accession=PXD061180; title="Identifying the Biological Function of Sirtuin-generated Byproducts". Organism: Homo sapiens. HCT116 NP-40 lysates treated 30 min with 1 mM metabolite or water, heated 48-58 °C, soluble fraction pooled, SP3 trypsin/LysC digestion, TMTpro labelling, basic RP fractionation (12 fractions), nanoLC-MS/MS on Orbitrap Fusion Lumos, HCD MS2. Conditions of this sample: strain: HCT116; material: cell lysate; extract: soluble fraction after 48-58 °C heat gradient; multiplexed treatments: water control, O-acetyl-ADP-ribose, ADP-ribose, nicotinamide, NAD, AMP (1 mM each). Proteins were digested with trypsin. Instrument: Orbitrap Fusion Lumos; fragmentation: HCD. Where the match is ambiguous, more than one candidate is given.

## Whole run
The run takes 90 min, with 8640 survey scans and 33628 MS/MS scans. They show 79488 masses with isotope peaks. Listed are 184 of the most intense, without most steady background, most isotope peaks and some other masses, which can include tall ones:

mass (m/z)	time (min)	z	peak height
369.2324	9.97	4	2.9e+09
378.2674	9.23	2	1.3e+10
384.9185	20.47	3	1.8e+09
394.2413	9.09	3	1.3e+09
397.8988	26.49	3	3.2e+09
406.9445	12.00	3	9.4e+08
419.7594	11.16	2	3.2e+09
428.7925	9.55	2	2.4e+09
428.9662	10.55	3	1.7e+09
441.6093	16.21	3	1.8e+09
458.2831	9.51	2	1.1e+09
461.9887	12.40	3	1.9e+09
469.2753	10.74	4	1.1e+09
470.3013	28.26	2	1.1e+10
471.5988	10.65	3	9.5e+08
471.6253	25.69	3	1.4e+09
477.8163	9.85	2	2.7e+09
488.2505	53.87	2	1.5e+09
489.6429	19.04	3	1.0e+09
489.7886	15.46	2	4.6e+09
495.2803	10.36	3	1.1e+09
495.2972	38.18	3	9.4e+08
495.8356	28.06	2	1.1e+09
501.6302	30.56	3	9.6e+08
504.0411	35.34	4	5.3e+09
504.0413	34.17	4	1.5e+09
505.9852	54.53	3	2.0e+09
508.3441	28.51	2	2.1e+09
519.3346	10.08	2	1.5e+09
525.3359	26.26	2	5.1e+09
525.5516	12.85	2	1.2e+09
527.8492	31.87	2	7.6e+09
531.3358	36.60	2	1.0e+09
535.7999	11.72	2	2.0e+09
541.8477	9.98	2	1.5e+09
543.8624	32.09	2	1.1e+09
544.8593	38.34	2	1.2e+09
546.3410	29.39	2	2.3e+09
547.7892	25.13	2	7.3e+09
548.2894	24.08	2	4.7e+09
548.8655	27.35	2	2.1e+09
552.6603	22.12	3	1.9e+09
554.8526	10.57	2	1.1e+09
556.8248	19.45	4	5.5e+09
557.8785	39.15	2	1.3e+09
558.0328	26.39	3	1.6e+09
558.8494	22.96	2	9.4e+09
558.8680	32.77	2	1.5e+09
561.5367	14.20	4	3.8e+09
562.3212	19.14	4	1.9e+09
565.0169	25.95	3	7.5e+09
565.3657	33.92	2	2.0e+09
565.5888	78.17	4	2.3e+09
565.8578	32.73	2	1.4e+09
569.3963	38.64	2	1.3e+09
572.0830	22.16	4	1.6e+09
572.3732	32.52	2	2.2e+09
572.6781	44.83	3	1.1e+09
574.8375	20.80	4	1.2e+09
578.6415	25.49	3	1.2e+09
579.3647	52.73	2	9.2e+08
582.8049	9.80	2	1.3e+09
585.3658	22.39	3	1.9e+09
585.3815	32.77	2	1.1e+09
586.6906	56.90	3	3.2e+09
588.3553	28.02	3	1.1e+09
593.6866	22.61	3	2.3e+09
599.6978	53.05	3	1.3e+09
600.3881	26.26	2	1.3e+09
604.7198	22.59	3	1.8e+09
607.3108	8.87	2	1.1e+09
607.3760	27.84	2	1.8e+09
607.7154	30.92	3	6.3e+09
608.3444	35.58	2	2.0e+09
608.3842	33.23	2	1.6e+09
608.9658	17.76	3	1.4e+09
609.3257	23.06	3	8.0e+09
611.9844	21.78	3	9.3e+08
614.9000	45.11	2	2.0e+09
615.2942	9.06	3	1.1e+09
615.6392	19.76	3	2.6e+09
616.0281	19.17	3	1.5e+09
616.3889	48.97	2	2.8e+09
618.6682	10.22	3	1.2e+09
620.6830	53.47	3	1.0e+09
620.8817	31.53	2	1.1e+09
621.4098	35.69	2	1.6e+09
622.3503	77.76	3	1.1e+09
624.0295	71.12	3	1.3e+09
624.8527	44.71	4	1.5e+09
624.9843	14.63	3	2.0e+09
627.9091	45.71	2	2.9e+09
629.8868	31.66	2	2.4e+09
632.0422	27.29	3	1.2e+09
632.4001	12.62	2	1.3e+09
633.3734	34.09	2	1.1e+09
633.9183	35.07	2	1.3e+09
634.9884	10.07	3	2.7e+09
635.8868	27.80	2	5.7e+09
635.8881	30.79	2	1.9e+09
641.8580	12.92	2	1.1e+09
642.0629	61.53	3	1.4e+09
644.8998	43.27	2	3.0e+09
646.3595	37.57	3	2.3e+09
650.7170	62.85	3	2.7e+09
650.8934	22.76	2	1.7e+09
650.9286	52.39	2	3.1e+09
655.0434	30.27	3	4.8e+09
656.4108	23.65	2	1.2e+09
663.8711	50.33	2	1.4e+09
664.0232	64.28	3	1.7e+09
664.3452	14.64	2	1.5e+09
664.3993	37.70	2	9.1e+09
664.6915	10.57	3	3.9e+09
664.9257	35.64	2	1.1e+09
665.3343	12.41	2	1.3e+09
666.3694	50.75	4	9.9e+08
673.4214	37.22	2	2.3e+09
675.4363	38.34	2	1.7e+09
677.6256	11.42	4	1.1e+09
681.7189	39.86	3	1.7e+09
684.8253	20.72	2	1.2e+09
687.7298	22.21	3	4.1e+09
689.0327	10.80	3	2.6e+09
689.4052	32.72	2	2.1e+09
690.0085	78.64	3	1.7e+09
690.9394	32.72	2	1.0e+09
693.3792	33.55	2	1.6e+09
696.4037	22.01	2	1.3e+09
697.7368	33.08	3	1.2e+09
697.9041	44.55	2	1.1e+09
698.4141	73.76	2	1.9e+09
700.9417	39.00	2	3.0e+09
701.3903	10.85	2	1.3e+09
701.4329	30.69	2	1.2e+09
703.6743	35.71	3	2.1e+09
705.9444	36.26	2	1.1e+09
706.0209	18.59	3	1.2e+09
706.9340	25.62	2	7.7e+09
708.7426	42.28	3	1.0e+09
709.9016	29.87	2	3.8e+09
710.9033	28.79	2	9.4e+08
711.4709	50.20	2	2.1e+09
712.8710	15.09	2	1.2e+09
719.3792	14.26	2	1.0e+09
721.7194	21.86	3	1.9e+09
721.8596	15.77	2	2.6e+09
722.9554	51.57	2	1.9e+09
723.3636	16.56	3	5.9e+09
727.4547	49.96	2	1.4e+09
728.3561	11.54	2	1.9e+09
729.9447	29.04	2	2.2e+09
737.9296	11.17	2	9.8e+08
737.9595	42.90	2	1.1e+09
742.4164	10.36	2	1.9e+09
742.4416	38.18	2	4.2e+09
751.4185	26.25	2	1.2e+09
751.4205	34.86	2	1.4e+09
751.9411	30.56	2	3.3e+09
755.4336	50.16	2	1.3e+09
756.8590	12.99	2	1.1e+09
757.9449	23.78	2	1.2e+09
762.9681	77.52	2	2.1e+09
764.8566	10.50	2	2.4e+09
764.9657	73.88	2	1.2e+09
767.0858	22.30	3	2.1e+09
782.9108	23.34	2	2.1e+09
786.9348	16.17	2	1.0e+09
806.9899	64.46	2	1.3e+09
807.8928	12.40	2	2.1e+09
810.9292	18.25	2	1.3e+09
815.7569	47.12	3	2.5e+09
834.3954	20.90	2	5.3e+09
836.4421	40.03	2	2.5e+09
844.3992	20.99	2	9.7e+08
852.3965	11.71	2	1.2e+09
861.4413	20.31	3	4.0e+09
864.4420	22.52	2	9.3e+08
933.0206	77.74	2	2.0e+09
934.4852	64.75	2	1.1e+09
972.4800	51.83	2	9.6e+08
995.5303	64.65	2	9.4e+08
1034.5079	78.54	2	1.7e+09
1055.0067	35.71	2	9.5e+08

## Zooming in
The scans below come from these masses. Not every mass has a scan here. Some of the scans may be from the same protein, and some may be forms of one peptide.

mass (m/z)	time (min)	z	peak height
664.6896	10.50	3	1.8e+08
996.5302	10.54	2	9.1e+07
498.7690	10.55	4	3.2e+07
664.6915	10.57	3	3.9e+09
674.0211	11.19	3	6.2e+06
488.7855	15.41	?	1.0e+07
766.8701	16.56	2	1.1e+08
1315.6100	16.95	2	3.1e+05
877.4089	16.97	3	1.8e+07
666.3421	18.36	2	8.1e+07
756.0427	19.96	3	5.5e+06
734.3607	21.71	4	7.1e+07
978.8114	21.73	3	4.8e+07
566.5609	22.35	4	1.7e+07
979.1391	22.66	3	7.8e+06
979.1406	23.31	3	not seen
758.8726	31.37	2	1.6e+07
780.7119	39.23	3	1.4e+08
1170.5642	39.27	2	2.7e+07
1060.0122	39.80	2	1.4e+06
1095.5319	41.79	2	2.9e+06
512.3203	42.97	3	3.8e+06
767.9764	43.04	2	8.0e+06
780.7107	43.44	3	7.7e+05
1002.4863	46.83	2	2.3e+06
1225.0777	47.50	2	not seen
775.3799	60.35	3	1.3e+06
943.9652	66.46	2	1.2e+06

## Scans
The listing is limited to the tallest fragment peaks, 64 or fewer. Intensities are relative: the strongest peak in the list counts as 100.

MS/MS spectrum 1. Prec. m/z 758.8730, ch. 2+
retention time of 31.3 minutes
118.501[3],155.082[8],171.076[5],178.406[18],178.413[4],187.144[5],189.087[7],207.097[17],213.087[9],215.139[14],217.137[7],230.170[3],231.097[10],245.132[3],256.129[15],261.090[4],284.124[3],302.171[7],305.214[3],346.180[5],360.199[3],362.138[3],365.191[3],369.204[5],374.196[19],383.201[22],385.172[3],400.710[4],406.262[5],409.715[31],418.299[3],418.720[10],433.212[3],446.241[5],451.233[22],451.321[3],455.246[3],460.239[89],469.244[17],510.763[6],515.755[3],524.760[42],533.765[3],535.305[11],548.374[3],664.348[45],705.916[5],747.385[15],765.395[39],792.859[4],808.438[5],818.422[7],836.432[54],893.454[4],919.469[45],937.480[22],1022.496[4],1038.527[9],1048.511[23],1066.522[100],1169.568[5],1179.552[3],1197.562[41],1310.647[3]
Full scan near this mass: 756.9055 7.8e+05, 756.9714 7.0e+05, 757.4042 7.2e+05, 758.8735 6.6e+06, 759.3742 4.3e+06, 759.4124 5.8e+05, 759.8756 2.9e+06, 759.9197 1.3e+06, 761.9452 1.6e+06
Annotation: 207.097 y2 +TS; 406.262 b1 +(tmtpro)-T; 535.305 b2 +E; 664.348 b3 +E; 765.395 b4 +T; 836.432 b5 +A; 937.480 b6 +T; 1066.522 b7 +E; 1197.562 b8 +M; 1310.647 b9 +L; 189.087 y2-H2O; 302.171 y3-H2O; 433.212 y4-H2O; 747.385 b4-H2O; 818.422 b5-H2O; 919.469 b6-H2O; 1048.511 b7-H2O; 1179.552 b8-H2O; 808.438 a5; 1038.527 a7; 1169.568 a8; 187.144 int. LT-CO; 213.087 int. ET-H2O; 215.139 int. LT; 217.137 int. ML-CO; 231.097 int. ET; 245.132 int. ML; 261.090 int. EM; 346.180 int. MLT; 362.138 int. TEM; 305.214 whole tag
Proposed peptide: (tmtpro)-TEETATEMLTS, confident
Protein: A-kinase anchor protein 12 (AKAP12, Q02952)

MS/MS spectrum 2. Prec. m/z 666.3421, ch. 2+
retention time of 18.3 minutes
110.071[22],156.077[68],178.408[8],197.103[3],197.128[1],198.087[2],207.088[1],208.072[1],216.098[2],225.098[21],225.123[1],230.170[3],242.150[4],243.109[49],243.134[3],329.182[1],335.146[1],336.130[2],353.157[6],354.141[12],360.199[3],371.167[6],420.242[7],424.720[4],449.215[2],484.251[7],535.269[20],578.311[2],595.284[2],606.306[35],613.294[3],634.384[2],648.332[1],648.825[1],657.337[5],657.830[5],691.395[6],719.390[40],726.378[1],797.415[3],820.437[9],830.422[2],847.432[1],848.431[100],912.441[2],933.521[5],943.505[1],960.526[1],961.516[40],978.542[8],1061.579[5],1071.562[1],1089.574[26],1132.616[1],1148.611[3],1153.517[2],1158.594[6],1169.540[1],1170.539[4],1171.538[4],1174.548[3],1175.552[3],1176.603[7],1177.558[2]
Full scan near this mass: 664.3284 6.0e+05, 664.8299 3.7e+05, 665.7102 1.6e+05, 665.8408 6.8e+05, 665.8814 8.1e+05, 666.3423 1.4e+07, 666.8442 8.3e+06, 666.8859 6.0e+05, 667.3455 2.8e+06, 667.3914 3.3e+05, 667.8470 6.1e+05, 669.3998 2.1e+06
Annotation: 156.077 y1 +H; 243.109 y2 +S; 371.167 y3 +Q; 484.251 y4 +L; 613.294 y5 +E; 726.378 y6 +L; 797.415 y7 +A; 912.441 y8 +D; 420.242 b1 +(tmtpro)-D; 535.269 b2 +D; 606.306 b3 +A; 719.390 b4 +L; 848.431 b5 +E; 961.516 b6 +L; 1089.574 b7 +Q; 1176.603 b8 +S; 225.098 y2-H2O; 353.157 y3-H2O; 354.141 y3-NH3; 595.284 y5-H2O; 830.422 b5-H2O; 943.505 b6-H2O; 1071.562 b7-H2O; 1158.594 b8-H2O; 578.311 a3; 691.395 a4; 820.437 a5; 933.521 a6; 1061.579 a7; 1148.611 a8; 657.337 precursor-H2O 2+; 657.830 precursor-NH3 2+; 198.087 int. QS-H2O; 216.098 int. QS; 225.123 int. LE-H2O; 242.150 int. LQ; 243.134 int. LE; 329.182 int. LQS; 110.071 imm(H)
Proposed peptide: (tmtpro)-DDALELQSH, confident
Protein: A-kinase anchor protein 12 (AKAP12, Q02952)

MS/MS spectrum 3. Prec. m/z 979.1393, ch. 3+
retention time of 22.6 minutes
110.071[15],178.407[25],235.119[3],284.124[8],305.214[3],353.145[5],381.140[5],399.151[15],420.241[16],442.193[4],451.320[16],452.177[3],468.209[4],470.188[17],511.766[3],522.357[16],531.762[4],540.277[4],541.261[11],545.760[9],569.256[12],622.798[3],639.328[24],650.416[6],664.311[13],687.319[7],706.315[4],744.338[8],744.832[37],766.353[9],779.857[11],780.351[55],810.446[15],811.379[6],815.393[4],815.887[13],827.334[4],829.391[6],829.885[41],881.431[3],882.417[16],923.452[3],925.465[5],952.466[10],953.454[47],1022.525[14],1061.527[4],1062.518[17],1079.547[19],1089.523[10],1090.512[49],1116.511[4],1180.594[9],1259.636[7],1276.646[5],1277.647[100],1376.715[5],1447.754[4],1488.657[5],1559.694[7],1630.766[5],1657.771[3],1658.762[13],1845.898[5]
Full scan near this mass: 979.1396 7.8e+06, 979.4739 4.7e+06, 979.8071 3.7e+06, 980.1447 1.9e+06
Annotation: 451.320 y1 +K(tmtpro); 522.357 y2 +A; 650.416 y3 +Q; 810.446 y4 +C(cam); 925.465 y5 +D; 1022.525 y6 +P; 511.766 y6 2+; 1079.547 y7 +G; 540.277 y7 2+; 1180.594 y8 +T; 1277.647 y9 +P; 639.328 y9 2+; 1376.715 y10 +V; 1447.754 y11 +A; 1845.898 y15; 923.452 y15 2+; 420.241 b1 +(tmtpro)-N(deam); 664.311 b3 +ED; 811.379 b4 +F; 882.417 b5 +A; 953.454 b6 +A; 1090.512 b7 +H; 545.760 b7 2+; 622.798 b9 2+ +PG; 687.319 b10 2+ +E; 1488.657 b11 +D; 744.832 b11 2+; 1559.694 b12 +A; 780.351 b12 2+; 1658.762 b13 +V; 829.885 b13 2+; 1061.527 y7-H2O; 1062.518 y7-NH3; 531.762 y7-NH3 2+; 1259.636 y9-H2O; 1630.766 a13; 235.119 int. HP; 284.124 int. PGE; 399.151 int. PGED; 468.209 int. PTGPD; 470.188 int. PGEDA; 569.256 int. PGEDAV; 110.071 imm(H); 305.214 whole tag
Proposed peptide: (tmtpro)-N(deam)EDFAAHPGEDAVPTGPDC(cam)QAK(tmtpro), confident
Protein: A-kinase anchor protein 12 (AKAP12, Q02952)

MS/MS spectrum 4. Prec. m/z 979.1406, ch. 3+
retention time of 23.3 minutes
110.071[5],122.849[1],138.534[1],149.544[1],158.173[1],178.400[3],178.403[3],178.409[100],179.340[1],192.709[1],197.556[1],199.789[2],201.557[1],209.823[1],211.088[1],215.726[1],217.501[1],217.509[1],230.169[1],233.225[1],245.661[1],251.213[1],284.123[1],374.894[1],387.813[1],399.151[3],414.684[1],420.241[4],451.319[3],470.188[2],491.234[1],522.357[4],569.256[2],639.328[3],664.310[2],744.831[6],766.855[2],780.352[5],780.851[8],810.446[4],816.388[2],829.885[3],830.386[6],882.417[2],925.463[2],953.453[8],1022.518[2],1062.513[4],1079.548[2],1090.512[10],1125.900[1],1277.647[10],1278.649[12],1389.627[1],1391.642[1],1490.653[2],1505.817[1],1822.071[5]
Same precursor as scan 3. Recurring here: that scan's b13 2+, y1, y2, y4, y6, y7, y9 and y9 2+.
Annotation: 451.319 y1 +K(tmtpro); 522.357 y2 +A; 810.446 y4 +C(cam)Q; 1022.518 y6 +PD; 1079.548 y7 +G; 1277.647 y9 +PT; 639.328 y9 2+; 420.241 b1 +(tmtpro)-N(deam); 664.310 b3 +ED; 882.417 b5 +FA; 953.453 b6 +A; 1090.512 b7 +H; 744.831 b11 2+; 780.352 b12 2+ +A; 829.885 b13 2+ +V; 1062.513 y7-NH3; 925.463 a6; 284.123 int. PGE; 399.151 int. PGED; 470.188 int. PGEDA; 569.256 int. PGEDAV; 110.071 imm(H); 780.851 b12 2+ isotope; 830.386 b13 2+ isotope; 1278.649 y9 isotope
Proposed peptide: (tmtpro)-N(deam)EDFAAHPGEDAVPTGPDC(cam)QAK(tmtpro), confident
Protein: A-kinase anchor protein 12 (AKAP12, Q02952)

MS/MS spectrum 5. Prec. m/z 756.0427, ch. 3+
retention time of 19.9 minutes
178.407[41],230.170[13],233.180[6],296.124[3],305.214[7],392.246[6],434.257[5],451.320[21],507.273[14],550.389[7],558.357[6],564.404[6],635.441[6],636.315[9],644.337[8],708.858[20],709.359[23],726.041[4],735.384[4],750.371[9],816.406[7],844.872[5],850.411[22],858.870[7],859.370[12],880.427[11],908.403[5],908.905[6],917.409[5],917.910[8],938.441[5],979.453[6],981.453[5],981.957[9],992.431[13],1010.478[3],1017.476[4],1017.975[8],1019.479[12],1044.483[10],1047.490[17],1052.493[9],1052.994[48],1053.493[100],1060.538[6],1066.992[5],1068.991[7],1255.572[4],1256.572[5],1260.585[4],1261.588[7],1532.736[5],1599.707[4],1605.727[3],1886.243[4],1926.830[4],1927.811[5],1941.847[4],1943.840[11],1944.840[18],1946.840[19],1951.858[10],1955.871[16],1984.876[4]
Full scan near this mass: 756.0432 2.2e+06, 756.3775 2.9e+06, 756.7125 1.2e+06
Annotation: 451.320 y1 +K(tmtpro); 550.389 y2 +V; 1060.538 y6; 644.337 y8 2+ +QV; 708.858 y9 2+ +E; 880.427 y12 2+ +EVD; 392.246 b1 +(tmtpro)-S; 507.273 b2 +D; 636.315 b3 +E; 735.384 b4 +V; 850.411 b5 +D; 979.453 b6 +E; 1260.585 b9-NH3; 750.371 precursor-NH3 3+; 305.214 whole tag; 709.359 y9 2+ isotope
Proposed peptide: (tmtpro)-SDEVDEQVAC(cam)QEVK(tmtpro) + a sodium ion in place of a proton (+21.982 Da) (site open), fairly confident
Protein: A-kinase anchor protein 12 (AKAP12, Q02952)

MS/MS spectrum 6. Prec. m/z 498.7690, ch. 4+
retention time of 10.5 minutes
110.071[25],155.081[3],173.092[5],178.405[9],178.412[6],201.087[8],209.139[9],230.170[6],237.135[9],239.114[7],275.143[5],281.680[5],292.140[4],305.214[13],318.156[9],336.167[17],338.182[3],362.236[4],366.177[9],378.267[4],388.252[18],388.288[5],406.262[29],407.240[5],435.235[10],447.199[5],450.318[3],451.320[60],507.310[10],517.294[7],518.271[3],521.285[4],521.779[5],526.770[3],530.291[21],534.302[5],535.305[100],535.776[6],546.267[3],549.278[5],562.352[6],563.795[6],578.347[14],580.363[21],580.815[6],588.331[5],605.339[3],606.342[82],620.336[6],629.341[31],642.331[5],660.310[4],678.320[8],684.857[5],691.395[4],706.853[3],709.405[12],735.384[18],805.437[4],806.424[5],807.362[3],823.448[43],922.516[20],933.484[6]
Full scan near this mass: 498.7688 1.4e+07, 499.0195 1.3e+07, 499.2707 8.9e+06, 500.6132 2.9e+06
Annotation: 451.320 y1 +K(tmtpro); 580.363 y2 +E; 709.405 y3 +E; 823.448 y4 +N; 922.516 y5 +V; 530.291 y6 2+ +H; 580.815 y7 2+ +T; 629.341 y8 2+ +P; 406.262 b1 +(tmtpro)-T; 535.305 b2 +E; 606.342 b3 +A; 735.384 b4 +E; 933.484 b6 +PT; 535.776 b7 2+ +H; 642.331 b9 2+ +VN; 706.853 b10 2+ +E; 562.352 y2-H2O; 281.680 y2-H2O 2+; 691.395 y3-H2O; 805.437 y4-H2O; 806.424 y4-NH3; 521.285 y6-H2O 2+; 521.779 y6-NH3 2+; 620.336 y8-H2O 2+; 684.857 y9-H2O 2+; 517.294 b2-H2O; 588.331 b3-H2O; 526.770 b7-H2O 2+; 378.267 a1; 507.310 a2; 578.347 a3; 173.092 int. EA-CO; 201.087 int. EA; 209.139 int. HV-CO; 237.135 int. HV; 239.114 int. TH; 318.156 int. PTH-H2O; 336.167 int. PTH; 338.182 int. THV; 435.235 int. PTHV; 549.278 int. PTHVN; 678.320 int. PTHVNE; 110.071 imm(H); 305.214 whole tag
Proposed peptide: (tmtpro)-TEAEPTHVNEEK(tmtpro), confident
Protein: A-kinase anchor protein 12 (AKAP12, Q02952)

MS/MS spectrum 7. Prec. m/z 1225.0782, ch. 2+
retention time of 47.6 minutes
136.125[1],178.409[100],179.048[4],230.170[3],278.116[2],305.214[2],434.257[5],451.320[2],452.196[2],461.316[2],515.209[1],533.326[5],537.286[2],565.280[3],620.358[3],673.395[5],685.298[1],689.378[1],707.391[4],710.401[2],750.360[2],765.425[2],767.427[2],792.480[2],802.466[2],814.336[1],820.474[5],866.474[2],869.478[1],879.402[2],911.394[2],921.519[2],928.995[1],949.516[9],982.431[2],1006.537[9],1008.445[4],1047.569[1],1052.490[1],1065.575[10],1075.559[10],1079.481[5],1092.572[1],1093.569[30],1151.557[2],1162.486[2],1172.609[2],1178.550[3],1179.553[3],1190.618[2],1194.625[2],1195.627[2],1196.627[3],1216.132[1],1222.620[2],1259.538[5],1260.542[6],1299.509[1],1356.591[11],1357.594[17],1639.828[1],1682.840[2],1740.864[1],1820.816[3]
Annotation: 179.048 y1 +C(cam); 278.116 y2 +V; 1162.486 y10; 1259.538 y11 +P; 1356.591 y12 +P; 434.257 b1 +(tmtpro)-E; 533.326 b2 +V; 620.358 b3 +S; 707.391 b4 +S; 820.474 b5 +L; 949.516 b6 +E; 1006.537 b7 +G; 1093.569 b8 +S; 1190.618 b9 +P; 689.378 b4-H2O; 802.466 b5-H2O; 1075.559 b8-H2O; 1172.609 b9-H2O; 1639.828 b13-H2O; 792.480 a5; 921.519 a6; 1065.575 a8; 452.196 int. PPPC(cam); 565.280 int. PPPC(cam)L; 685.298 int. PC(cam)LGQE; 305.214 whole tag; 1260.542 y11 isotope; 1357.594 y12 isotope
Proposed peptide: (tmtpro)-EVSSLEGSPPPC(cam)LGQEEAVC(cam), confident
Protein: A-kinase anchor protein 12 (AKAP12, Q02952)

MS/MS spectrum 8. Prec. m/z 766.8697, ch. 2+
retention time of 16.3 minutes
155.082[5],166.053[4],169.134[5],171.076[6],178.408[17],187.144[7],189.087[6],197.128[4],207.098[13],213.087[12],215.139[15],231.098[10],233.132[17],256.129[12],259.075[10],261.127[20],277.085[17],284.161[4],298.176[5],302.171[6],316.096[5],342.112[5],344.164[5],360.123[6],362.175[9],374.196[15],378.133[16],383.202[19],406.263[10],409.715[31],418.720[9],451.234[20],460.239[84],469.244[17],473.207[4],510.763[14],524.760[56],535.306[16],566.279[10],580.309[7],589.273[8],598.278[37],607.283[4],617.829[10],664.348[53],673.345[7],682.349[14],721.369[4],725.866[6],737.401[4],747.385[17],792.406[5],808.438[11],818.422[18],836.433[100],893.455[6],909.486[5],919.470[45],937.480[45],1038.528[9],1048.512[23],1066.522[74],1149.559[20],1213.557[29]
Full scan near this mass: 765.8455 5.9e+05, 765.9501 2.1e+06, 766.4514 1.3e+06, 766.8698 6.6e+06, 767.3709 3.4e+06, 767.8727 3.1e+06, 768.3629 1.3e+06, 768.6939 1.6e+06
Against scan 1, the neutral mass is about 15.99 Da heavier. Recurring here: that scan's b1, b2, b3, b5, b6, b7 and y2. Moved by the same mass: that scan's b8 to 1213.557.
Annotation: 207.098 y2 +TS; 406.263 b1 +(tmtpro)-T; 535.306 b2 +E; 664.348 b3 +E; 836.433 b5 +TA; 937.480 b6 +T; 1066.522 b7 +E; 1213.557 b8 +M(ox); 189.087 y2-H2O; 302.171 y3-H2O; 747.385 b4-H2O; 818.422 b5-H2O; 919.470 b6-H2O; 1048.512 b7-H2O; 1149.559 b8-CH4SO; 808.438 a5; 909.486 a6; 1038.528 a7; 187.144 int. LT-CO; 197.128 int. LT-H2O; 213.087 int. ET-H2O; 215.139 int. LT; 231.098 int. ET; 233.132 int. M(ox)L-CO; 259.075 int. EM(ox)-H2O; 261.127 int. M(ox)L; 277.085 int. EM(ox); 344.164 int. M(ox)LT-H2O; 360.123 int. TEM(ox)-H2O; 362.175 int. M(ox)LT; 378.133 int. TEM(ox)
Proposed peptide: (tmtpro)-TEETATEM(ox)LTS, confident
Protein: A-kinase anchor protein 12 (AKAP12, Q02952)

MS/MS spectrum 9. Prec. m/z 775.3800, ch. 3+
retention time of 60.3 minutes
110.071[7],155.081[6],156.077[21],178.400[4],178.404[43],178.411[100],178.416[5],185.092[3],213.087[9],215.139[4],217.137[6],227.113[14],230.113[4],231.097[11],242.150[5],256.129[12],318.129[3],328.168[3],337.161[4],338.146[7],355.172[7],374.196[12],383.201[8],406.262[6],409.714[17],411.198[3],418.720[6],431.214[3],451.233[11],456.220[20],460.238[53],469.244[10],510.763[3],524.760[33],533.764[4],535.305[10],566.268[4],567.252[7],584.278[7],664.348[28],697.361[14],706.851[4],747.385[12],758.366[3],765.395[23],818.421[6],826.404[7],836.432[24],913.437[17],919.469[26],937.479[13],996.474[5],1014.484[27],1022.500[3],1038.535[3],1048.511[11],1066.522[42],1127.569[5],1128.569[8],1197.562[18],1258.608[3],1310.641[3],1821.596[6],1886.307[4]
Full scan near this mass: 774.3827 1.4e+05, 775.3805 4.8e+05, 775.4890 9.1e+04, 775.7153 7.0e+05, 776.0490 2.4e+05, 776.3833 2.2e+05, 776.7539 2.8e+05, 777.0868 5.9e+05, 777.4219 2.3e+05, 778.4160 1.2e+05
Against scan 1, the neutral mass is about 807.39 Da heavier. Recurring here: scan 1's b2, b3, b4, b5, b6, b7, b8 and b9. Moved by the same mass: that scan's y2 to 1014.484 (y9 here).
Annotation: 156.077 y1 +H; 227.113 y2 +A; 355.172 y3 +Q; 456.220 y4 +T; 584.278 y5 +Q; 697.361 y6 +L; 826.404 y7 +E; 913.437 y8 +S; 1014.484 y9 +T; 1127.569 y10 +L; 1258.608 y11 +M; 406.262 b1 +(tmtpro)-T; 535.305 b2 +E; 664.348 b3 +E; 765.395 b4 +T; 836.432 b5 +A; 937.479 b6 +T; 1066.522 b7 +E; 1197.562 b8 +M; 1310.641 b9 +L; 337.161 y3-H2O; 338.146 y3-NH3; 566.268 y5-H2O; 567.252 y5-NH3; 996.474 y9-H2O; 747.385 b4-H2O; 818.421 b5-H2O; 919.469 b6-H2O; 1048.511 b7-H2O; 213.087 int. ET-H2O; 215.139 int. LT; 230.113 int. QT; 231.097 int. ET; 242.150 int. LQ; 318.129 int. TSE; 431.214 int. LTSE; 110.071 imm(H)
Proposed peptide: (tmtpro)-TEETATEMLTSELQTQAH, confident
Protein: A-kinase anchor protein 12 (AKAP12, Q02952)

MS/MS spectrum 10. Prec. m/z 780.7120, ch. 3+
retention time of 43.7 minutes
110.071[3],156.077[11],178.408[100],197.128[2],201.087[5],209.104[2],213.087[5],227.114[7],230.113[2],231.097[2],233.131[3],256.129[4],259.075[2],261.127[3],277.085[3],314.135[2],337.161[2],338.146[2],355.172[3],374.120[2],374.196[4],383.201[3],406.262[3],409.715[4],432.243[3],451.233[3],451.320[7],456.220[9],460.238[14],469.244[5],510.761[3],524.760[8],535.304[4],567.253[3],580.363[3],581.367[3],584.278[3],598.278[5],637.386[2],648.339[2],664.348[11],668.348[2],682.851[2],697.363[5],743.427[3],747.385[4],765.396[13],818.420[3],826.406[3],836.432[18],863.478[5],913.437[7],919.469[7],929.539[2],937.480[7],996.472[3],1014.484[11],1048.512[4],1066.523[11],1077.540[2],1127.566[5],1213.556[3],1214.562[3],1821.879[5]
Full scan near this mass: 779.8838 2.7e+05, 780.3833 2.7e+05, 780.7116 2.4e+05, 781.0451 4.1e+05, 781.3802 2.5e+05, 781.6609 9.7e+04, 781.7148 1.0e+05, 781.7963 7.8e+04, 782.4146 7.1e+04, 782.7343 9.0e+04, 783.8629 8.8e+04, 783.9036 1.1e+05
Relative to scan 9, this peptide measures about 16.00 Da heavier. Recurring here: that scan's y3, y4, y5, y6, y7, y8, y9 and y10. Moved by the same mass: scan 9's b8 to 1213.556.
Annotation: 156.077 y1 +H; 227.114 y2 +A; 355.172 y3 +Q; 456.220 y4 +T; 584.278 y5 +Q; 697.363 y6 +L; 826.406 y7 +E; 913.437 y8 +S; 1014.484 y9 +T; 1127.566 y10 +L; 406.262 b1 +(tmtpro)-T; 535.304 b2 +E; 664.348 b3 +E; 765.396 b4 +T; 836.432 b5 +A; 937.480 b6 +T; 1066.523 b7 +E; 1213.556 b8 +M(ox); 209.104 y2-H2O; 337.161 y3-H2O; 338.146 y3-NH3; 567.253 y5-NH3; 996.472 y9-H2O; 747.385 b4-H2O; 818.420 b5-H2O; 919.469 b6-H2O; 1048.512 b7-H2O; 213.087 int. ET-H2O; 230.113 int. QT; 231.097 int. ET; 233.131 int. M(ox)L-CO; 259.075 int. EM(ox)-H2O; 261.127 int. M(ox)L; 277.085 int. EM(ox); 110.071 imm(H); 1214.562 b8 isotope
Proposed peptide: (tmtpro)-TEETATEM(ox)LTSELQTQAH, confident
Protein: A-kinase anchor protein 12 (AKAP12, Q02952)

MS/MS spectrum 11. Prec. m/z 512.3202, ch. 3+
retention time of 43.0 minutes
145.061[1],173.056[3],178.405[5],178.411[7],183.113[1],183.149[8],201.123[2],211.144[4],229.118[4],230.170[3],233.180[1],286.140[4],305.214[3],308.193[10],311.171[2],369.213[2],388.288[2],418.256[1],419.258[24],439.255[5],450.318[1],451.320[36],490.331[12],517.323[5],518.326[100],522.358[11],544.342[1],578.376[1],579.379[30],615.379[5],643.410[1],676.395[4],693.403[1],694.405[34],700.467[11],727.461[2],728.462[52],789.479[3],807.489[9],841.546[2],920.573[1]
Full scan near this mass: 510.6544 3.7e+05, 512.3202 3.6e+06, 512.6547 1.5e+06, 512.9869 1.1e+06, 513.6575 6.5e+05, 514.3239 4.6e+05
Annotation: 451.320 y1 +K(tmtpro); 522.358 y2 +A; 579.379 y3 +G; 694.405 y4 +D; 807.489 y5 +I; 920.573 y6 +I; 419.258 b1 +(tmtpro)-N; 518.326 b2 +V; 615.379 b3 +P; 728.462 b4 +I; 841.546 b5 +I; 676.395 y4-H2O; 789.479 y5-H2O; 490.331 a2; 700.467 a4; 145.061 int. DG-CO; 173.056 int. DG; 183.149 int. PI-CO; 201.123 int. ID-CO; 211.144 int. PI; 229.118 int. ID; 286.140 int. IDG; 439.255 int. PIID; 305.214 whole tag
Proposed peptide: (tmtpro)-NVPIIDGAK(tmtpro), confident
Protein: A-kinase anchor protein 12 (AKAP12, Q02952)

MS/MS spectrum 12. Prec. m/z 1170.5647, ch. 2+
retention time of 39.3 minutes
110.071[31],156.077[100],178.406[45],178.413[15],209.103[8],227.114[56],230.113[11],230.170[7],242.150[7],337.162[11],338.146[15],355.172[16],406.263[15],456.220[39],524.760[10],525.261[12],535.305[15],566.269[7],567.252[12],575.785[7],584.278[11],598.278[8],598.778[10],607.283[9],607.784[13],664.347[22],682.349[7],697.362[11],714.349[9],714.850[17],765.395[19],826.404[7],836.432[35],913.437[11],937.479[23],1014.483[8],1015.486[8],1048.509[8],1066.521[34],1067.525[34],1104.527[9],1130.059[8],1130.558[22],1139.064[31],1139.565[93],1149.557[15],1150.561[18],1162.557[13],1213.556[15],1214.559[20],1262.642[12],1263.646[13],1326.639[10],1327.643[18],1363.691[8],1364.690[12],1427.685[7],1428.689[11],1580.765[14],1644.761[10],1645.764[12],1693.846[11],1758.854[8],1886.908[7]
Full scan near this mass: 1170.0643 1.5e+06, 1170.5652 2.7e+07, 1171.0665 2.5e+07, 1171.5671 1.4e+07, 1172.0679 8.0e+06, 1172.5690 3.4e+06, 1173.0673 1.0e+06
Same neutral mass as scan 10, at another charge, but 4 min earlier. Recurring here: scan 10's y2, y3, y4, y5, y6, y7, y8 and y9.
Annotation: 156.077 y1 +H; 227.114 y2 +A; 355.172 y3 +Q; 456.220 y4 +T; 584.278 y5 +Q; 697.362 y6 +L; 826.404 y7 +E; 913.437 y8 +S; 1014.483 y9 +T; 406.263 b1 +(tmtpro)-T; 535.305 b2 +E; 664.347 b3 +E; 765.395 b4 +T; 836.432 b5 +A; 937.479 b6 +T; 1066.521 b7 +E; 1213.556 b8 +M(ox); 1326.639 b9 +L; 1427.685 b10 +T; 209.103 y2-H2O; 337.162 y3-H2O; 338.146 y3-NH3; 566.269 y5-H2O; 567.252 y5-NH3; 1048.509 b7-H2O; 1149.557 b8-CH4SO; 1262.642 b9-CH4SO; 1363.691 b10-CH4SO; 230.113 int. QT; 242.150 int. LQ; 110.071 imm(H); 1015.486 y9 isotope; 1067.525 b7 isotope; 1150.561 b8-CH4SO isotope; 1214.559 b8 isotope; 1263.646 b9-CH4SO isotope; 1364.690 b10-CH4SO isotope; 1428.689 b10 isotope
Proposed peptide: (tmtpro)-TEETATEM(ox)LTSELQTQAH, confident
Protein: A-kinase anchor protein 12 (AKAP12, Q02952)

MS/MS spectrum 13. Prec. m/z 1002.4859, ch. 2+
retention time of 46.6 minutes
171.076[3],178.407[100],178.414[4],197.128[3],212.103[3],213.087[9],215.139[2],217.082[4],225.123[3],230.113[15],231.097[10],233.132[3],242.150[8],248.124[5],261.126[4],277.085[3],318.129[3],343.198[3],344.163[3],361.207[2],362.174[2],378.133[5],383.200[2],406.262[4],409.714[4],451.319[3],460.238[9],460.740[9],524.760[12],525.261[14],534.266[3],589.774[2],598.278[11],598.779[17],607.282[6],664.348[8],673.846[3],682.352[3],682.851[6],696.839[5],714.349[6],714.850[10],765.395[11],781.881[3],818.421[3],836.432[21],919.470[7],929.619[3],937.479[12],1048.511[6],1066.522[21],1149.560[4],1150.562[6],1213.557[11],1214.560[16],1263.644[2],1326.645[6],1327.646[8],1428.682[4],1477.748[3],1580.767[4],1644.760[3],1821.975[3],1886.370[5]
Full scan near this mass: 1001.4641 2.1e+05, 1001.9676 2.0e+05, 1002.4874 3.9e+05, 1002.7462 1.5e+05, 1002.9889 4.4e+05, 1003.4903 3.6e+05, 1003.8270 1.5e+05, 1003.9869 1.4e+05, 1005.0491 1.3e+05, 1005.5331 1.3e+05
Against scan 10, this peptide measures about 336.16 Da lighter. The peaks in common include that scan's b1, b3, b4, b5, b6, b7 and b8. Shifted by that mass: that scan's y5 to 248.124 (y2 here), y6 to 361.207 (y3 here).
Annotation: 248.124 y2 +QT; 361.207 y3 +L; 406.262 b1 +(tmtpro)-T; 664.348 b3 +EE; 765.395 b4 +T; 836.432 b5 +A; 937.479 b6 +T; 1066.522 b7 +E; 1213.557 b8 +M(ox); 1326.645 b9 +L; 230.113 y2-H2O; 231.097 y2-NH3; 343.198 y3-H2O; 818.421 b5-H2O; 919.470 b6-H2O; 1048.511 b7-H2O; 1149.560 b8-CH4SO; 318.129 int. TSE; 344.163 int. M(ox)LT-H2O; 362.174 int. M(ox)LT; 378.133 int. TEM(ox); 1150.562 b8-CH4SO isotope; 1214.560 b8 isotope; 1327.646 b9 isotope
Proposed peptide: (tmtpro)-TEETATEM(ox)LTSELQT, confident
Protein: A-kinase anchor protein 12 (AKAP12, Q02952)

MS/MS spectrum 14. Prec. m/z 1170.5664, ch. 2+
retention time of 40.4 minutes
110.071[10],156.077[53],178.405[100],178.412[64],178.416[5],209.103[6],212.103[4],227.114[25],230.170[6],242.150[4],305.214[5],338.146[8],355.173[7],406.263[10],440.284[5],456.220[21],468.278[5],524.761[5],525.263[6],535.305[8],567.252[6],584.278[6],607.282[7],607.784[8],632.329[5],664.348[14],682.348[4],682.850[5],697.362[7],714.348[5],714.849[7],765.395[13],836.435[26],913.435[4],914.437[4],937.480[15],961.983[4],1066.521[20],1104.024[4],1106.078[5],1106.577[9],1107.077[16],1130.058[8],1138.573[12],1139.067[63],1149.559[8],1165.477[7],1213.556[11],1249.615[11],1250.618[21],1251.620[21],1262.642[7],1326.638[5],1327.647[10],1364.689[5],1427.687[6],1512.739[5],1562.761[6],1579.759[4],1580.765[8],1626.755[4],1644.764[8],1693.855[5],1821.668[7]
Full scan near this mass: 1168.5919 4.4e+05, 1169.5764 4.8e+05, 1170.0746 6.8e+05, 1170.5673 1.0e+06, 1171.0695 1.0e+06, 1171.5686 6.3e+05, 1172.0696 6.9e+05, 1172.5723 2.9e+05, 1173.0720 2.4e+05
The same precursor as scan 12. Recurring here: that scan's b10, y1, y2, y3, y4, y5, y6 and y8.
Annotation: 156.077 y1 +H; 227.114 y2 +A; 355.173 y3 +Q; 456.220 y4 +T; 584.278 y5 +Q; 697.362 y6 +L; 913.435 y8 +SE; 406.263 b1 +(tmtpro)-T; 535.305 b2 +E; 664.348 b3 +E; 765.395 b4 +T; 836.435 b5 +A; 937.480 b6 +T; 1066.521 b7 +E; 1213.556 b8 +M(ox); 1326.638 b9 +L; 1427.687 b10 +T; 209.103 y2-H2O; 338.146 y3-NH3; 567.252 y5-NH3; 1149.559 b8-CH4SO; 1262.642 b9-CH4SO; 1579.759 b12-CH4SO; 110.071 imm(H); 305.214 whole tag; 914.437 y8 isotope
Proposed peptide: (tmtpro)-TEETATEM(ox)LTSELQTQAH, confident
Protein: A-kinase anchor protein 12 (AKAP12, Q02952)

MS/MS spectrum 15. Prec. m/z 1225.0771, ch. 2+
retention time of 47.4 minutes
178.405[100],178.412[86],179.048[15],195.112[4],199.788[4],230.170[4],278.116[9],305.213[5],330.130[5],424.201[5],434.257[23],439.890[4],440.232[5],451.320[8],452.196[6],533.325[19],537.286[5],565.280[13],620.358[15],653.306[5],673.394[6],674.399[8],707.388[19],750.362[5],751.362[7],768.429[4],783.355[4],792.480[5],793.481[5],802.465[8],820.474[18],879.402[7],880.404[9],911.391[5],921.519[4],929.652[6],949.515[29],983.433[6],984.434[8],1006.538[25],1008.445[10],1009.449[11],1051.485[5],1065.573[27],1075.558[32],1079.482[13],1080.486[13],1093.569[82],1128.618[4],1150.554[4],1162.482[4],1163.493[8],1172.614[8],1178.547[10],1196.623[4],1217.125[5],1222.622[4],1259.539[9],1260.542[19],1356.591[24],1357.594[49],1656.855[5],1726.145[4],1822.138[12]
The same precursor as scan 7 and at about the same time. Recurring here: that scan's b6, b7, b8, y1, y2, y10, y11 and y12.
Annotation: 179.048 y1 +C(cam); 278.116 y2 +V; 1162.482 y10; 1259.539 y11 +P; 1356.591 y12 +P; 434.257 b1 +(tmtpro)-E; 533.325 b2 +V; 620.358 b3 +S; 707.388 b4 +S; 820.474 b5 +L; 949.515 b6 +E; 1006.538 b7 +G; 1093.569 b8 +S; 802.465 b5-H2O; 1075.558 b8-H2O; 1172.614 b9-H2O; 792.480 a5; 921.519 a6; 1065.573 a8; 330.130 int. EEA; 452.196 int. PPPC(cam); 565.280 int. PPPC(cam)L; 653.306 int. PPC(cam)LGQ; 305.213 whole tag; 793.481 a5 isotope
Proposed peptide: (tmtpro)-EVSSLEGSPPPC(cam)LGQEEAVC(cam), confident
Protein: A-kinase anchor protein 12 (AKAP12, Q02952)

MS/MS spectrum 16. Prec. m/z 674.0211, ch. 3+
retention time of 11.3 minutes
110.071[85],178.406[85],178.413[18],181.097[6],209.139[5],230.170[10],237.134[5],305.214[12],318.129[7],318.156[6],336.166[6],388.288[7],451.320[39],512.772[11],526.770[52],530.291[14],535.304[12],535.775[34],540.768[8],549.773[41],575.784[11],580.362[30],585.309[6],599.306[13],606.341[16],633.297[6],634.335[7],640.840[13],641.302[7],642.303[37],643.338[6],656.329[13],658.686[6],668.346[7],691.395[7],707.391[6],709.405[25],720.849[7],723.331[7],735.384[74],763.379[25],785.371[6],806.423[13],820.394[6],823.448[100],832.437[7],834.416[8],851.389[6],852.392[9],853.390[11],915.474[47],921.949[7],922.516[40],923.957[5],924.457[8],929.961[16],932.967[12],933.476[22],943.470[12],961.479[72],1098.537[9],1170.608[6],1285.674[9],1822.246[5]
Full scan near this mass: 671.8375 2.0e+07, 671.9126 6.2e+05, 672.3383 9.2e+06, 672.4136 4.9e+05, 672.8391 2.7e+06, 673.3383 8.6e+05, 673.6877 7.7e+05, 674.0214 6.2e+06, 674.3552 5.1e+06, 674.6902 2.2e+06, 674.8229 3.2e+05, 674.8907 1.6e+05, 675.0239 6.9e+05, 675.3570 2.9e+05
Against scan 6, this peptide measures about 27.99 Da heavier. Shared peaks include scan 6's b3, b4, y1, y2, y3, y4, y5 and y6 2+. Shifted by that mass, divided by the ion's charge: that scan's b6 to 961.479, b7 2+ to 549.773, b9 2+ to 656.329, b10 2+ to 720.849, y8 2+ to 643.338.
Annotation: 451.320 y1 +K(tmtpro); 580.362 y2 +E; 709.405 y3 +E; 823.448 y4 +N; 922.516 y5 +V; 530.291 y6 2+ +H; 1285.674 y8 +PT(fo); 643.338 y8 2+; 535.304 b2 +(tmtpro)-TE; 606.341 b3 +A; 735.384 b4 +E; 832.437 b5 +P; 961.479 b6 +T(fo); 1098.537 b7 +H; 549.773 b7 2+; 599.306 b8 2+ +V; 656.329 b9 2+ +N; 720.849 b10 2+ +E; 785.371 b11 2+ +E; 691.395 y3-H2O; 806.423 y4-NH3; 1170.608 y7-H2O; 634.335 y8-H2O 2+; 943.470 b6-H2O; 540.768 b7-H2O 2+; 707.391 a4; 668.346 precursor-NH3 3+; 209.139 int. HV-CO; 237.134 int. HV; 110.071 imm(H); 305.214 whole tag
Proposed peptide: (tmtpro)-TEAEPT(fo)HVNEEK(tmtpro), fairly confident
Protein: A-kinase anchor protein 12 (AKAP12, Q02952)

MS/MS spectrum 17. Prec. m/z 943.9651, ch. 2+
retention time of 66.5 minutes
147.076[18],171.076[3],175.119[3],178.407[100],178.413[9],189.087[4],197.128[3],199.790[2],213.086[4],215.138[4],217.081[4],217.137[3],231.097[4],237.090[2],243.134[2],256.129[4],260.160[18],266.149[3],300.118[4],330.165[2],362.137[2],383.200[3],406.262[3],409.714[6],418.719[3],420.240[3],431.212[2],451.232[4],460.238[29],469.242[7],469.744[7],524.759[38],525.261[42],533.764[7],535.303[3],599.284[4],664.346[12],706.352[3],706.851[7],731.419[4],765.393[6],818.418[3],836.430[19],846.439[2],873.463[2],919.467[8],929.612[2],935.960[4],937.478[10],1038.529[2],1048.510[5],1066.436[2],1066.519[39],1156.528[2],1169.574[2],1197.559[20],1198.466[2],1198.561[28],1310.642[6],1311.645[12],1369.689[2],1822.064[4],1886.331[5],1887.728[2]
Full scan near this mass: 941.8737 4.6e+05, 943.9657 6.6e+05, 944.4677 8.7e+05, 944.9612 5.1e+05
Compared with scan 1, the neutral mass is about 370.18 Da heavier. Shared peaks include scan 1's b2, b3, b4, b5, b6, b7, b8 and b9.
Annotation: 147.076 y1 +Q; 260.160 y2 +L; 406.262 b1 +(tmtpro)-T; 535.303 b2 +E; 664.346 b3 +E; 765.393 b4 +T; 836.430 b5 +A; 937.478 b6 +T; 1066.519 b7 +E; 1197.559 b8 +M; 1310.642 b9 +L; 243.134 y2-NH3; 818.418 b5-H2O; 919.467 b6-H2O; 1048.510 b7-H2O; 1038.529 a7; 330.165 int. SEL; 362.137 int. TEM; 431.212 int. LTSE; 1198.561 b8 isotope
Proposed peptide: (tmtpro)-TEETATEMLTSELQ, confident
Protein: A-kinase anchor protein 12 (AKAP12, Q02952)

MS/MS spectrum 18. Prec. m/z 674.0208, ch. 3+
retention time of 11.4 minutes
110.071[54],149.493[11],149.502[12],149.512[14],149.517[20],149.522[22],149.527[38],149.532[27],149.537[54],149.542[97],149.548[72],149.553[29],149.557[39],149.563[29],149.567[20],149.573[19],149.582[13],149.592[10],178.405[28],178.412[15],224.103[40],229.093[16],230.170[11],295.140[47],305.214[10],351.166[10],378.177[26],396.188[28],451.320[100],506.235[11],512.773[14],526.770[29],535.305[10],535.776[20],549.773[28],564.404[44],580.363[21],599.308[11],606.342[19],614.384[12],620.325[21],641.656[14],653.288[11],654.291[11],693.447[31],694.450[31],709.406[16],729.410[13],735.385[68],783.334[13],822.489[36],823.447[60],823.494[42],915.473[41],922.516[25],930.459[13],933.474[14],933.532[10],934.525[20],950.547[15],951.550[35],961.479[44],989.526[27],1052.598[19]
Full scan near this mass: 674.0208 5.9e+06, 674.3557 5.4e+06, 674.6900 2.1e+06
The same precursor as scan 16 and at about the same time. Shared peaks include that scan's b6, b7 2+, b8 2+, y1, y2, y3, y4 and y5.
Annotation: 451.320 y1 +K(tmtpro); 580.363 y2 +E; 709.406 y3 +E; 823.447 y4 +N; 922.516 y5 +V; 535.305 b2 +(tmtpro)-TE; 606.342 b3 +A; 735.385 b4 +E; 961.479 b6 +PT(fo); 549.773 b7 2+ +H; 599.308 b8 2+ +V; 110.071 imm(H); 305.214 whole tag
Proposed peptide: (tmtpro)-TEAEPT(fo)HVNEEK(tmtpro), fairly confident
Protein: A-kinase anchor protein 12 (AKAP12, Q02952)

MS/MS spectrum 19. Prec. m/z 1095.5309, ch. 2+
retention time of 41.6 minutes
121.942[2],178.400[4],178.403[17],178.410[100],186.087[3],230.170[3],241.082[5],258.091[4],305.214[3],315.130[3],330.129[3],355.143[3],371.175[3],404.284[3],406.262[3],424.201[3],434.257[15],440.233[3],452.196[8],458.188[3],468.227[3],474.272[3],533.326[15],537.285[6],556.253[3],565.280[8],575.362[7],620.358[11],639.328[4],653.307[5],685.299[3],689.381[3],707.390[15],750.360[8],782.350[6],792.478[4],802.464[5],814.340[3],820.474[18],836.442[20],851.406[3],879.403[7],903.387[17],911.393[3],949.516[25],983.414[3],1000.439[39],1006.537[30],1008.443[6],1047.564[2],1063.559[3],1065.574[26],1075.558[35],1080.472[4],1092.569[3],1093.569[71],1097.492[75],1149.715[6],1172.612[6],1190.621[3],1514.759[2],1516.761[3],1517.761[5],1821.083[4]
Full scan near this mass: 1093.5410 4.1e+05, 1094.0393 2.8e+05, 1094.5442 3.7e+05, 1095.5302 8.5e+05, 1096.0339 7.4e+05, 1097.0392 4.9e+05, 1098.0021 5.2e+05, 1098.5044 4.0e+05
Against scan 15, the neutral mass is about 259.09 Da lighter. The peaks in common include that scan's b1, b2, b3, b4, b5, b6, b7 and b8. Moved by the same mass: scan 15's y10 to 903.387 (y8 here), y11 to 1000.439 (y9 here), y12 to 1097.492 (y10 here).
Annotation: 903.387 y8; 1000.439 y9 +P; 1097.492 y10 +P; 434.257 b1 +(tmtpro)-E; 533.326 b2 +V; 620.358 b3 +S; 707.390 b4 +S; 820.474 b5 +L; 949.516 b6 +E; 1006.537 b7 +G; 1093.569 b8 +S; 1190.621 b9 +P; 330.129 y3-H2O; 458.188 y4-H2O; 983.414 y9-NH3; 1080.472 y10-NH3; 689.381 b4-H2O; 802.464 b5-H2O; 1075.558 b8-H2O; 1172.612 b9-H2O; 406.262 a1; 792.478 a5; 1065.574 a8; 186.087 int. GQ; 258.091 int. PC(cam); 315.130 int. GQE; 355.143 int. PPC(cam); 371.175 int. PC(cam)L; 452.196 int. PPPC(cam); 468.227 int. PPC(cam)L; 556.253 int. PC(cam)LGQ; 565.280 int. PPPC(cam)L; 653.307 int. PPC(cam)LGQ; 685.299 int. PC(cam)LGQE; 305.214 whole tag
Proposed peptide: (tmtpro)-EVSSLEGSPPPC(cam)LGQEEA, confident
Protein: A-kinase anchor protein 12 (AKAP12, Q02952)

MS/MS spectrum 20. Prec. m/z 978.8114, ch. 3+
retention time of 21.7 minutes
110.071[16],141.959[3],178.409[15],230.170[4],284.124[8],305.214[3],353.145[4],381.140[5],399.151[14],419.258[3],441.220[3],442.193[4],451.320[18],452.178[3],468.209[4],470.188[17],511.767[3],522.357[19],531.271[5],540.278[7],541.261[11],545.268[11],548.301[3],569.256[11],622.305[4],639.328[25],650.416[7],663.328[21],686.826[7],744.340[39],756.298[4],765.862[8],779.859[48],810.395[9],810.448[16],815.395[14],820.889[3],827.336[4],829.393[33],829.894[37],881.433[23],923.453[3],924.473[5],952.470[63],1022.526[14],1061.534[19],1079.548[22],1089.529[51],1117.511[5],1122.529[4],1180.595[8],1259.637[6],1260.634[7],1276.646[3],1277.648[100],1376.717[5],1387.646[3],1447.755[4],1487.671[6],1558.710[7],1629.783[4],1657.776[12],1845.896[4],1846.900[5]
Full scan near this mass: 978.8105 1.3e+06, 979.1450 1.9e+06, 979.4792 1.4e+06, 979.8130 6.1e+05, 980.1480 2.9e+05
Against scan 3, this peptide measures about 0.98 Da lighter. Shared peaks include scan 3's y7 2+, y8, y9, y9 2+, y10, y11, y15 and y15 2+. Shifted by that mass: that scan's b1 to 419.258, b3 to 663.328, b4 to 810.395, b5 to 881.433, b6 to 952.470.
Annotation: 451.320 y1 +K(tmtpro); 522.357 y2 +A; 650.416 y3 +Q; 810.448 y4 +C(cam); 1022.526 y6 +PD; 511.767 y6 2+; 1079.548 y7 +G; 540.278 y7 2+; 1180.595 y8 +T; 1277.648 y9 +P; 639.328 y9 2+; 1376.717 y10 +V; 1447.755 y11 +A; 1845.896 y15; 923.453 y15 2+; 419.258 b1 +(tmtpro)-N; 548.301 b2 +E; 663.328 b3 +D; 810.395 b4 +F; 881.433 b5 +A; 952.470 b6 +A; 1089.529 b7 +H; 545.268 b7 2+; 622.305 b9 2+ +PG; 686.826 b10 2+ +E; 1487.671 b11 +D; 744.340 b11 2+; 1558.710 b12 +A; 779.859 b12 2+; 1657.776 b13 +V; 829.393 b13 2+; 1061.534 y7-H2O; 1259.637 y9-H2O; 531.271 b2-NH3; 924.473 a6; 1629.783 a13; 284.124 int. PGE; 399.151 int. PGED; 468.209 int. PTGPD; 470.188 int. PGEDA; 569.256 int. PGEDAV; 110.071 imm(H); 305.214 whole tag; 829.894 b13 2+ isotope; 1260.634 y9-H2O isotope; 1846.900 y15 isotope
Proposed peptide: (tmtpro)-NEDFAAHPGEDAVPTGPDC(cam)QAK(tmtpro), confident
Protein: A-kinase anchor protein 12 (AKAP12, Q02952)

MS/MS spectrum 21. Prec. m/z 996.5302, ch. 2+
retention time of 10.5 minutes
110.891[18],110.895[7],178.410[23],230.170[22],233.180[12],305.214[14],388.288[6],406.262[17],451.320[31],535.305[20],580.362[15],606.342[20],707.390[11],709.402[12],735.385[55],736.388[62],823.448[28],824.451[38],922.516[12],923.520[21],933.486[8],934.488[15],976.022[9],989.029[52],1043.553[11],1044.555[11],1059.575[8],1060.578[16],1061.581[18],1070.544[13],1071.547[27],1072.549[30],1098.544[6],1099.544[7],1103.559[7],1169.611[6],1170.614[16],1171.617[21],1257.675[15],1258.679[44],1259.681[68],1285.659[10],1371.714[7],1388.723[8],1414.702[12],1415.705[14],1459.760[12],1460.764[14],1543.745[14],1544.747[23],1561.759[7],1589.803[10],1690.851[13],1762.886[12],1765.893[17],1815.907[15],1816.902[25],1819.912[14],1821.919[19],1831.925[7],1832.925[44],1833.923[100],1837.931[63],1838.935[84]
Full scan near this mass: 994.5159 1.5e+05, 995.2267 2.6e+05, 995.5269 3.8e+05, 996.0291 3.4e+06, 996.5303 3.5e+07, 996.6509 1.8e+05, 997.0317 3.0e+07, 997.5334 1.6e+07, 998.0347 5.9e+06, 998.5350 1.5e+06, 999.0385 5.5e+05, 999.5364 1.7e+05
The same neutral mass as scan 6, at another charge and at about the same time. Shared peaks include that scan's b3, b4, b6, y1, y2, y3, y4 and y5.
Annotation: 451.320 y1 +K(tmtpro); 580.362 y2 +E; 709.402 y3 +E; 823.448 y4 +N; 922.516 y5 +V; 1059.575 y6 +H; 1257.675 y8 +PT; 406.262 b1 +(tmtpro)-T; 535.305 b2 +E; 606.342 b3 +A; 735.385 b4 +E; 933.486 b6 +PT; 1070.544 b7 +H; 1169.611 b8 +V; 707.390 a4; 305.214 whole tag
Proposed peptide: (tmtpro)-TEAEPTHVNEEK(tmtpro), confident
Protein: A-kinase anchor protein 12 (AKAP12, Q02952)

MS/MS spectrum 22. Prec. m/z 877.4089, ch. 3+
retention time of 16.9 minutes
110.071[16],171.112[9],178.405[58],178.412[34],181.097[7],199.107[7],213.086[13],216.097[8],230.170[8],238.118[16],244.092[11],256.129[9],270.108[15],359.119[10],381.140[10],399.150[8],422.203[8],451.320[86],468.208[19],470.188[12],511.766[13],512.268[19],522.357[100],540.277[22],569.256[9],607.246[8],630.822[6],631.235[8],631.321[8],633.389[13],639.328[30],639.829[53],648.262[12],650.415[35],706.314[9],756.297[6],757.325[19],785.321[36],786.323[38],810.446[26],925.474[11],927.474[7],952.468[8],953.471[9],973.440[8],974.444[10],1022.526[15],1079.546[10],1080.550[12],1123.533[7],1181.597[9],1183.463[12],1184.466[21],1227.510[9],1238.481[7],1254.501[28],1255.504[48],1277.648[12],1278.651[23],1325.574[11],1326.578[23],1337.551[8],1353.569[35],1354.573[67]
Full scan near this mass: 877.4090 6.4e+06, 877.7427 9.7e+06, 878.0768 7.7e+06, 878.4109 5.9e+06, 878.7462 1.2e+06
Compared with scan 20, the neutral mass is about 304.21 Da lighter. Recurring here: that scan's y3, y4, y6, y6 2+, y7, y7 2+, y9 and y9 2+. Moved by the same mass: scan 20's b2 to 244.092, b3 to 359.119, b6 to 648.262, b7 to 785.321, b11 to 1183.463.
Annotation: 451.320 y1 +K(tmtpro); 522.357 y2 +A; 650.415 y3 +Q; 810.446 y4 +C(cam); 925.474 y5 +D; 1022.526 y6 +P; 511.766 y6 2+; 1079.546 y7 +G; 540.277 y7 2+; 1277.648 y9 +PT; 639.328 y9 2+; 244.092 b2 +NE; 359.119 b3 +D; 648.262 b6 +FAA; 785.321 b7 +H; 1183.463 b11; 1254.501 b12 +A; 1353.569 b13 +V; 633.389 y3-NH3; 631.235 b6-NH3; 216.097 a2; 757.325 a7; 1325.574 a13; 171.112 int. AV; 181.097 int. PT-H2O; 199.107 int. PT; 213.086 int. PD; 238.118 int. PTG-H2O; 256.129 int. PTG; 270.108 int. GPD; 399.150 int. PGED; 468.208 int. PTGPD; 470.188 int. PGEDA; 569.256 int. PGEDAV; 110.071 imm(H); 1080.550 y7 isotope
Proposed peptide: NEDFAAHPGEDAVPTGPDC(cam)QAK(tmtpro), confident
Protein: A-kinase anchor protein 12 (AKAP12, Q02952)

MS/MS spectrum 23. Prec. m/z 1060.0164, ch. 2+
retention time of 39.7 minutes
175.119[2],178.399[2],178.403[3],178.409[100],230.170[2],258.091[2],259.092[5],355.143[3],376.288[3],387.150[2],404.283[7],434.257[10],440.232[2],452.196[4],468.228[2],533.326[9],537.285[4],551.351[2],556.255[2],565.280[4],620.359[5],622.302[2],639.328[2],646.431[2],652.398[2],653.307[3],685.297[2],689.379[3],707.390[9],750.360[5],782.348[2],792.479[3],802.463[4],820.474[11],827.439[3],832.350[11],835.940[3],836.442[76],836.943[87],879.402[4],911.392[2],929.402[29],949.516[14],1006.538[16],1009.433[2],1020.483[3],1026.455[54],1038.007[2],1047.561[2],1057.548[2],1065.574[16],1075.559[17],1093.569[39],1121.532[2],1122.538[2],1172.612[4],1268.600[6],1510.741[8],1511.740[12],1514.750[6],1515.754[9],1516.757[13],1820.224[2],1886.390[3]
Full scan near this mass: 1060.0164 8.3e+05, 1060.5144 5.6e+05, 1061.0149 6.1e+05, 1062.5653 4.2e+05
Against scan 19, the neutral mass is about 71.03 Da lighter. The peaks in common include scan 19's b1, b2, b3, b4, b5, b6, b7 and b8. Moved by the same mass: that scan's y8 to 832.350 (y7 here), y9 to 929.402 (y8 here), y10 to 1026.455 (y9 here).
Annotation: 832.350 y7; 929.402 y8 +P; 1026.455 y9 +P; 434.257 b1 +(tmtpro)-E; 533.326 b2 +V; 620.359 b3 +S; 707.390 b4 +S; 820.474 b5 +L; 949.516 b6 +E; 1006.538 b7 +G; 1093.569 b8 +S; 259.092 y2-H2O; 387.150 y3-H2O; 911.392 y8-H2O; 1009.433 y9-NH3; 689.379 b4-H2O; 802.463 b5-H2O; 1075.559 b8-H2O; 1172.612 b9-H2O; 792.479 a5; 1065.574 a8; 355.143 int. PPC(cam); 452.196 int. PPPC(cam); 468.228 int. PPC(cam)L; 556.255 int. PC(cam)LGQ; 565.280 int. PPPC(cam)L; 622.302 int. PPPC(cam)LG; 653.307 int. PPC(cam)LGQ; 685.297 int. PC(cam)LGQE
Proposed peptide: (tmtpro)-EVSSLEGSPPPC(cam)LGQEE, confident
Protein: A-kinase anchor protein 12 (AKAP12, Q02952)

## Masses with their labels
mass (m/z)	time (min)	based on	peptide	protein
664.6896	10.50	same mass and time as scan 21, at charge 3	(tmtpro)-TEAEPTHVNEEK(tmtpro)	AKAP12
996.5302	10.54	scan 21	(tmtpro)-TEAEPTHVNEEK(tmtpro)	AKAP12
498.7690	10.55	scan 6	(tmtpro)-TEAEPTHVNEEK(tmtpro)	AKAP12
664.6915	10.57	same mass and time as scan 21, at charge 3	(tmtpro)-TEAEPTHVNEEK(tmtpro)	AKAP12
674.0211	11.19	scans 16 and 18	(tmtpro)-TEAEPT(fo)HVNEEK(tmtpro)	AKAP12
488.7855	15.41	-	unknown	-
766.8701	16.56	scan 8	(tmtpro)-TEETATEM(ox)LTS	AKAP12
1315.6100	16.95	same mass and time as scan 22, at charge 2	NEDFAAHPGEDAVPTGPDC(cam)QAK(tmtpro)	AKAP12
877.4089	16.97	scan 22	NEDFAAHPGEDAVPTGPDC(cam)QAK(tmtpro)	AKAP12
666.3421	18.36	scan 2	(tmtpro)-DDALELQSH	AKAP12
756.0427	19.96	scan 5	(tmtpro)-SDEVDEQVAC(cam)QEVK(tmtpro) + a sodium ion in place of a proton (+21.982 Da) (site open)	AKAP12
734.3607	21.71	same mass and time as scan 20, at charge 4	(tmtpro)-NEDFAAHPGEDAVPTGPDC(cam)QAK(tmtpro)	AKAP12
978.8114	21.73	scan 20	(tmtpro)-NEDFAAHPGEDAVPTGPDC(cam)QAK(tmtpro)	AKAP12
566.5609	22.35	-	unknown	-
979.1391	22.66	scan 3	(tmtpro)-N(deam)EDFAAHPGEDAVPTGPDC(cam)QAK(tmtpro)	AKAP12
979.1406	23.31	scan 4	(tmtpro)-N(deam)EDFAAHPGEDAVPTGPDC(cam)QAK(tmtpro)	AKAP12
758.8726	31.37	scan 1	(tmtpro)-TEETATEMLTS	AKAP12
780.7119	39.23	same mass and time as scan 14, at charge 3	(tmtpro)-TEETATEM(ox)LTSELQTQAH	AKAP12
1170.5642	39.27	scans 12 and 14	(tmtpro)-TEETATEM(ox)LTSELQTQAH	AKAP12
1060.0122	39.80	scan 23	(tmtpro)-EVSSLEGSPPPC(cam)LGQEE	AKAP12
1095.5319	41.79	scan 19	(tmtpro)-EVSSLEGSPPPC(cam)LGQEEA	AKAP12
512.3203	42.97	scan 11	(tmtpro)-NVPIIDGAK(tmtpro)	AKAP12
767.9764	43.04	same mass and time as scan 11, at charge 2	(tmtpro)-NVPIIDGAK(tmtpro)	AKAP12
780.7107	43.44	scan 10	(tmtpro)-TEETATEM(ox)LTSELQTQAH	AKAP12
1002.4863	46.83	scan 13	(tmtpro)-TEETATEM(ox)LTSELQT	AKAP12
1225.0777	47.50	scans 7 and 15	(tmtpro)-EVSSLEGSPPPC(cam)LGQEEAVC(cam)	AKAP12
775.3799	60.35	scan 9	(tmtpro)-TEETATEMLTSELQTQAH	AKAP12
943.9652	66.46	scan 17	(tmtpro)-TEETATEMLTSELQ	AKAP12

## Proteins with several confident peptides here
- Scans 1, 2, 3, 4, 5, 6, 7, 8, 9, 10, 11, 12, 13, 14, 15, 16, 17, 18, 19, 20, 21, 22 and 23: 12 peptides of A-kinase anchor protein 12 (AKAP12, Q02952). These scans cover residues 1317-1325, 1346-1357, 1379-1407, 1461-1482, 1512-1525 and 1564-1581 of its 1782 residues.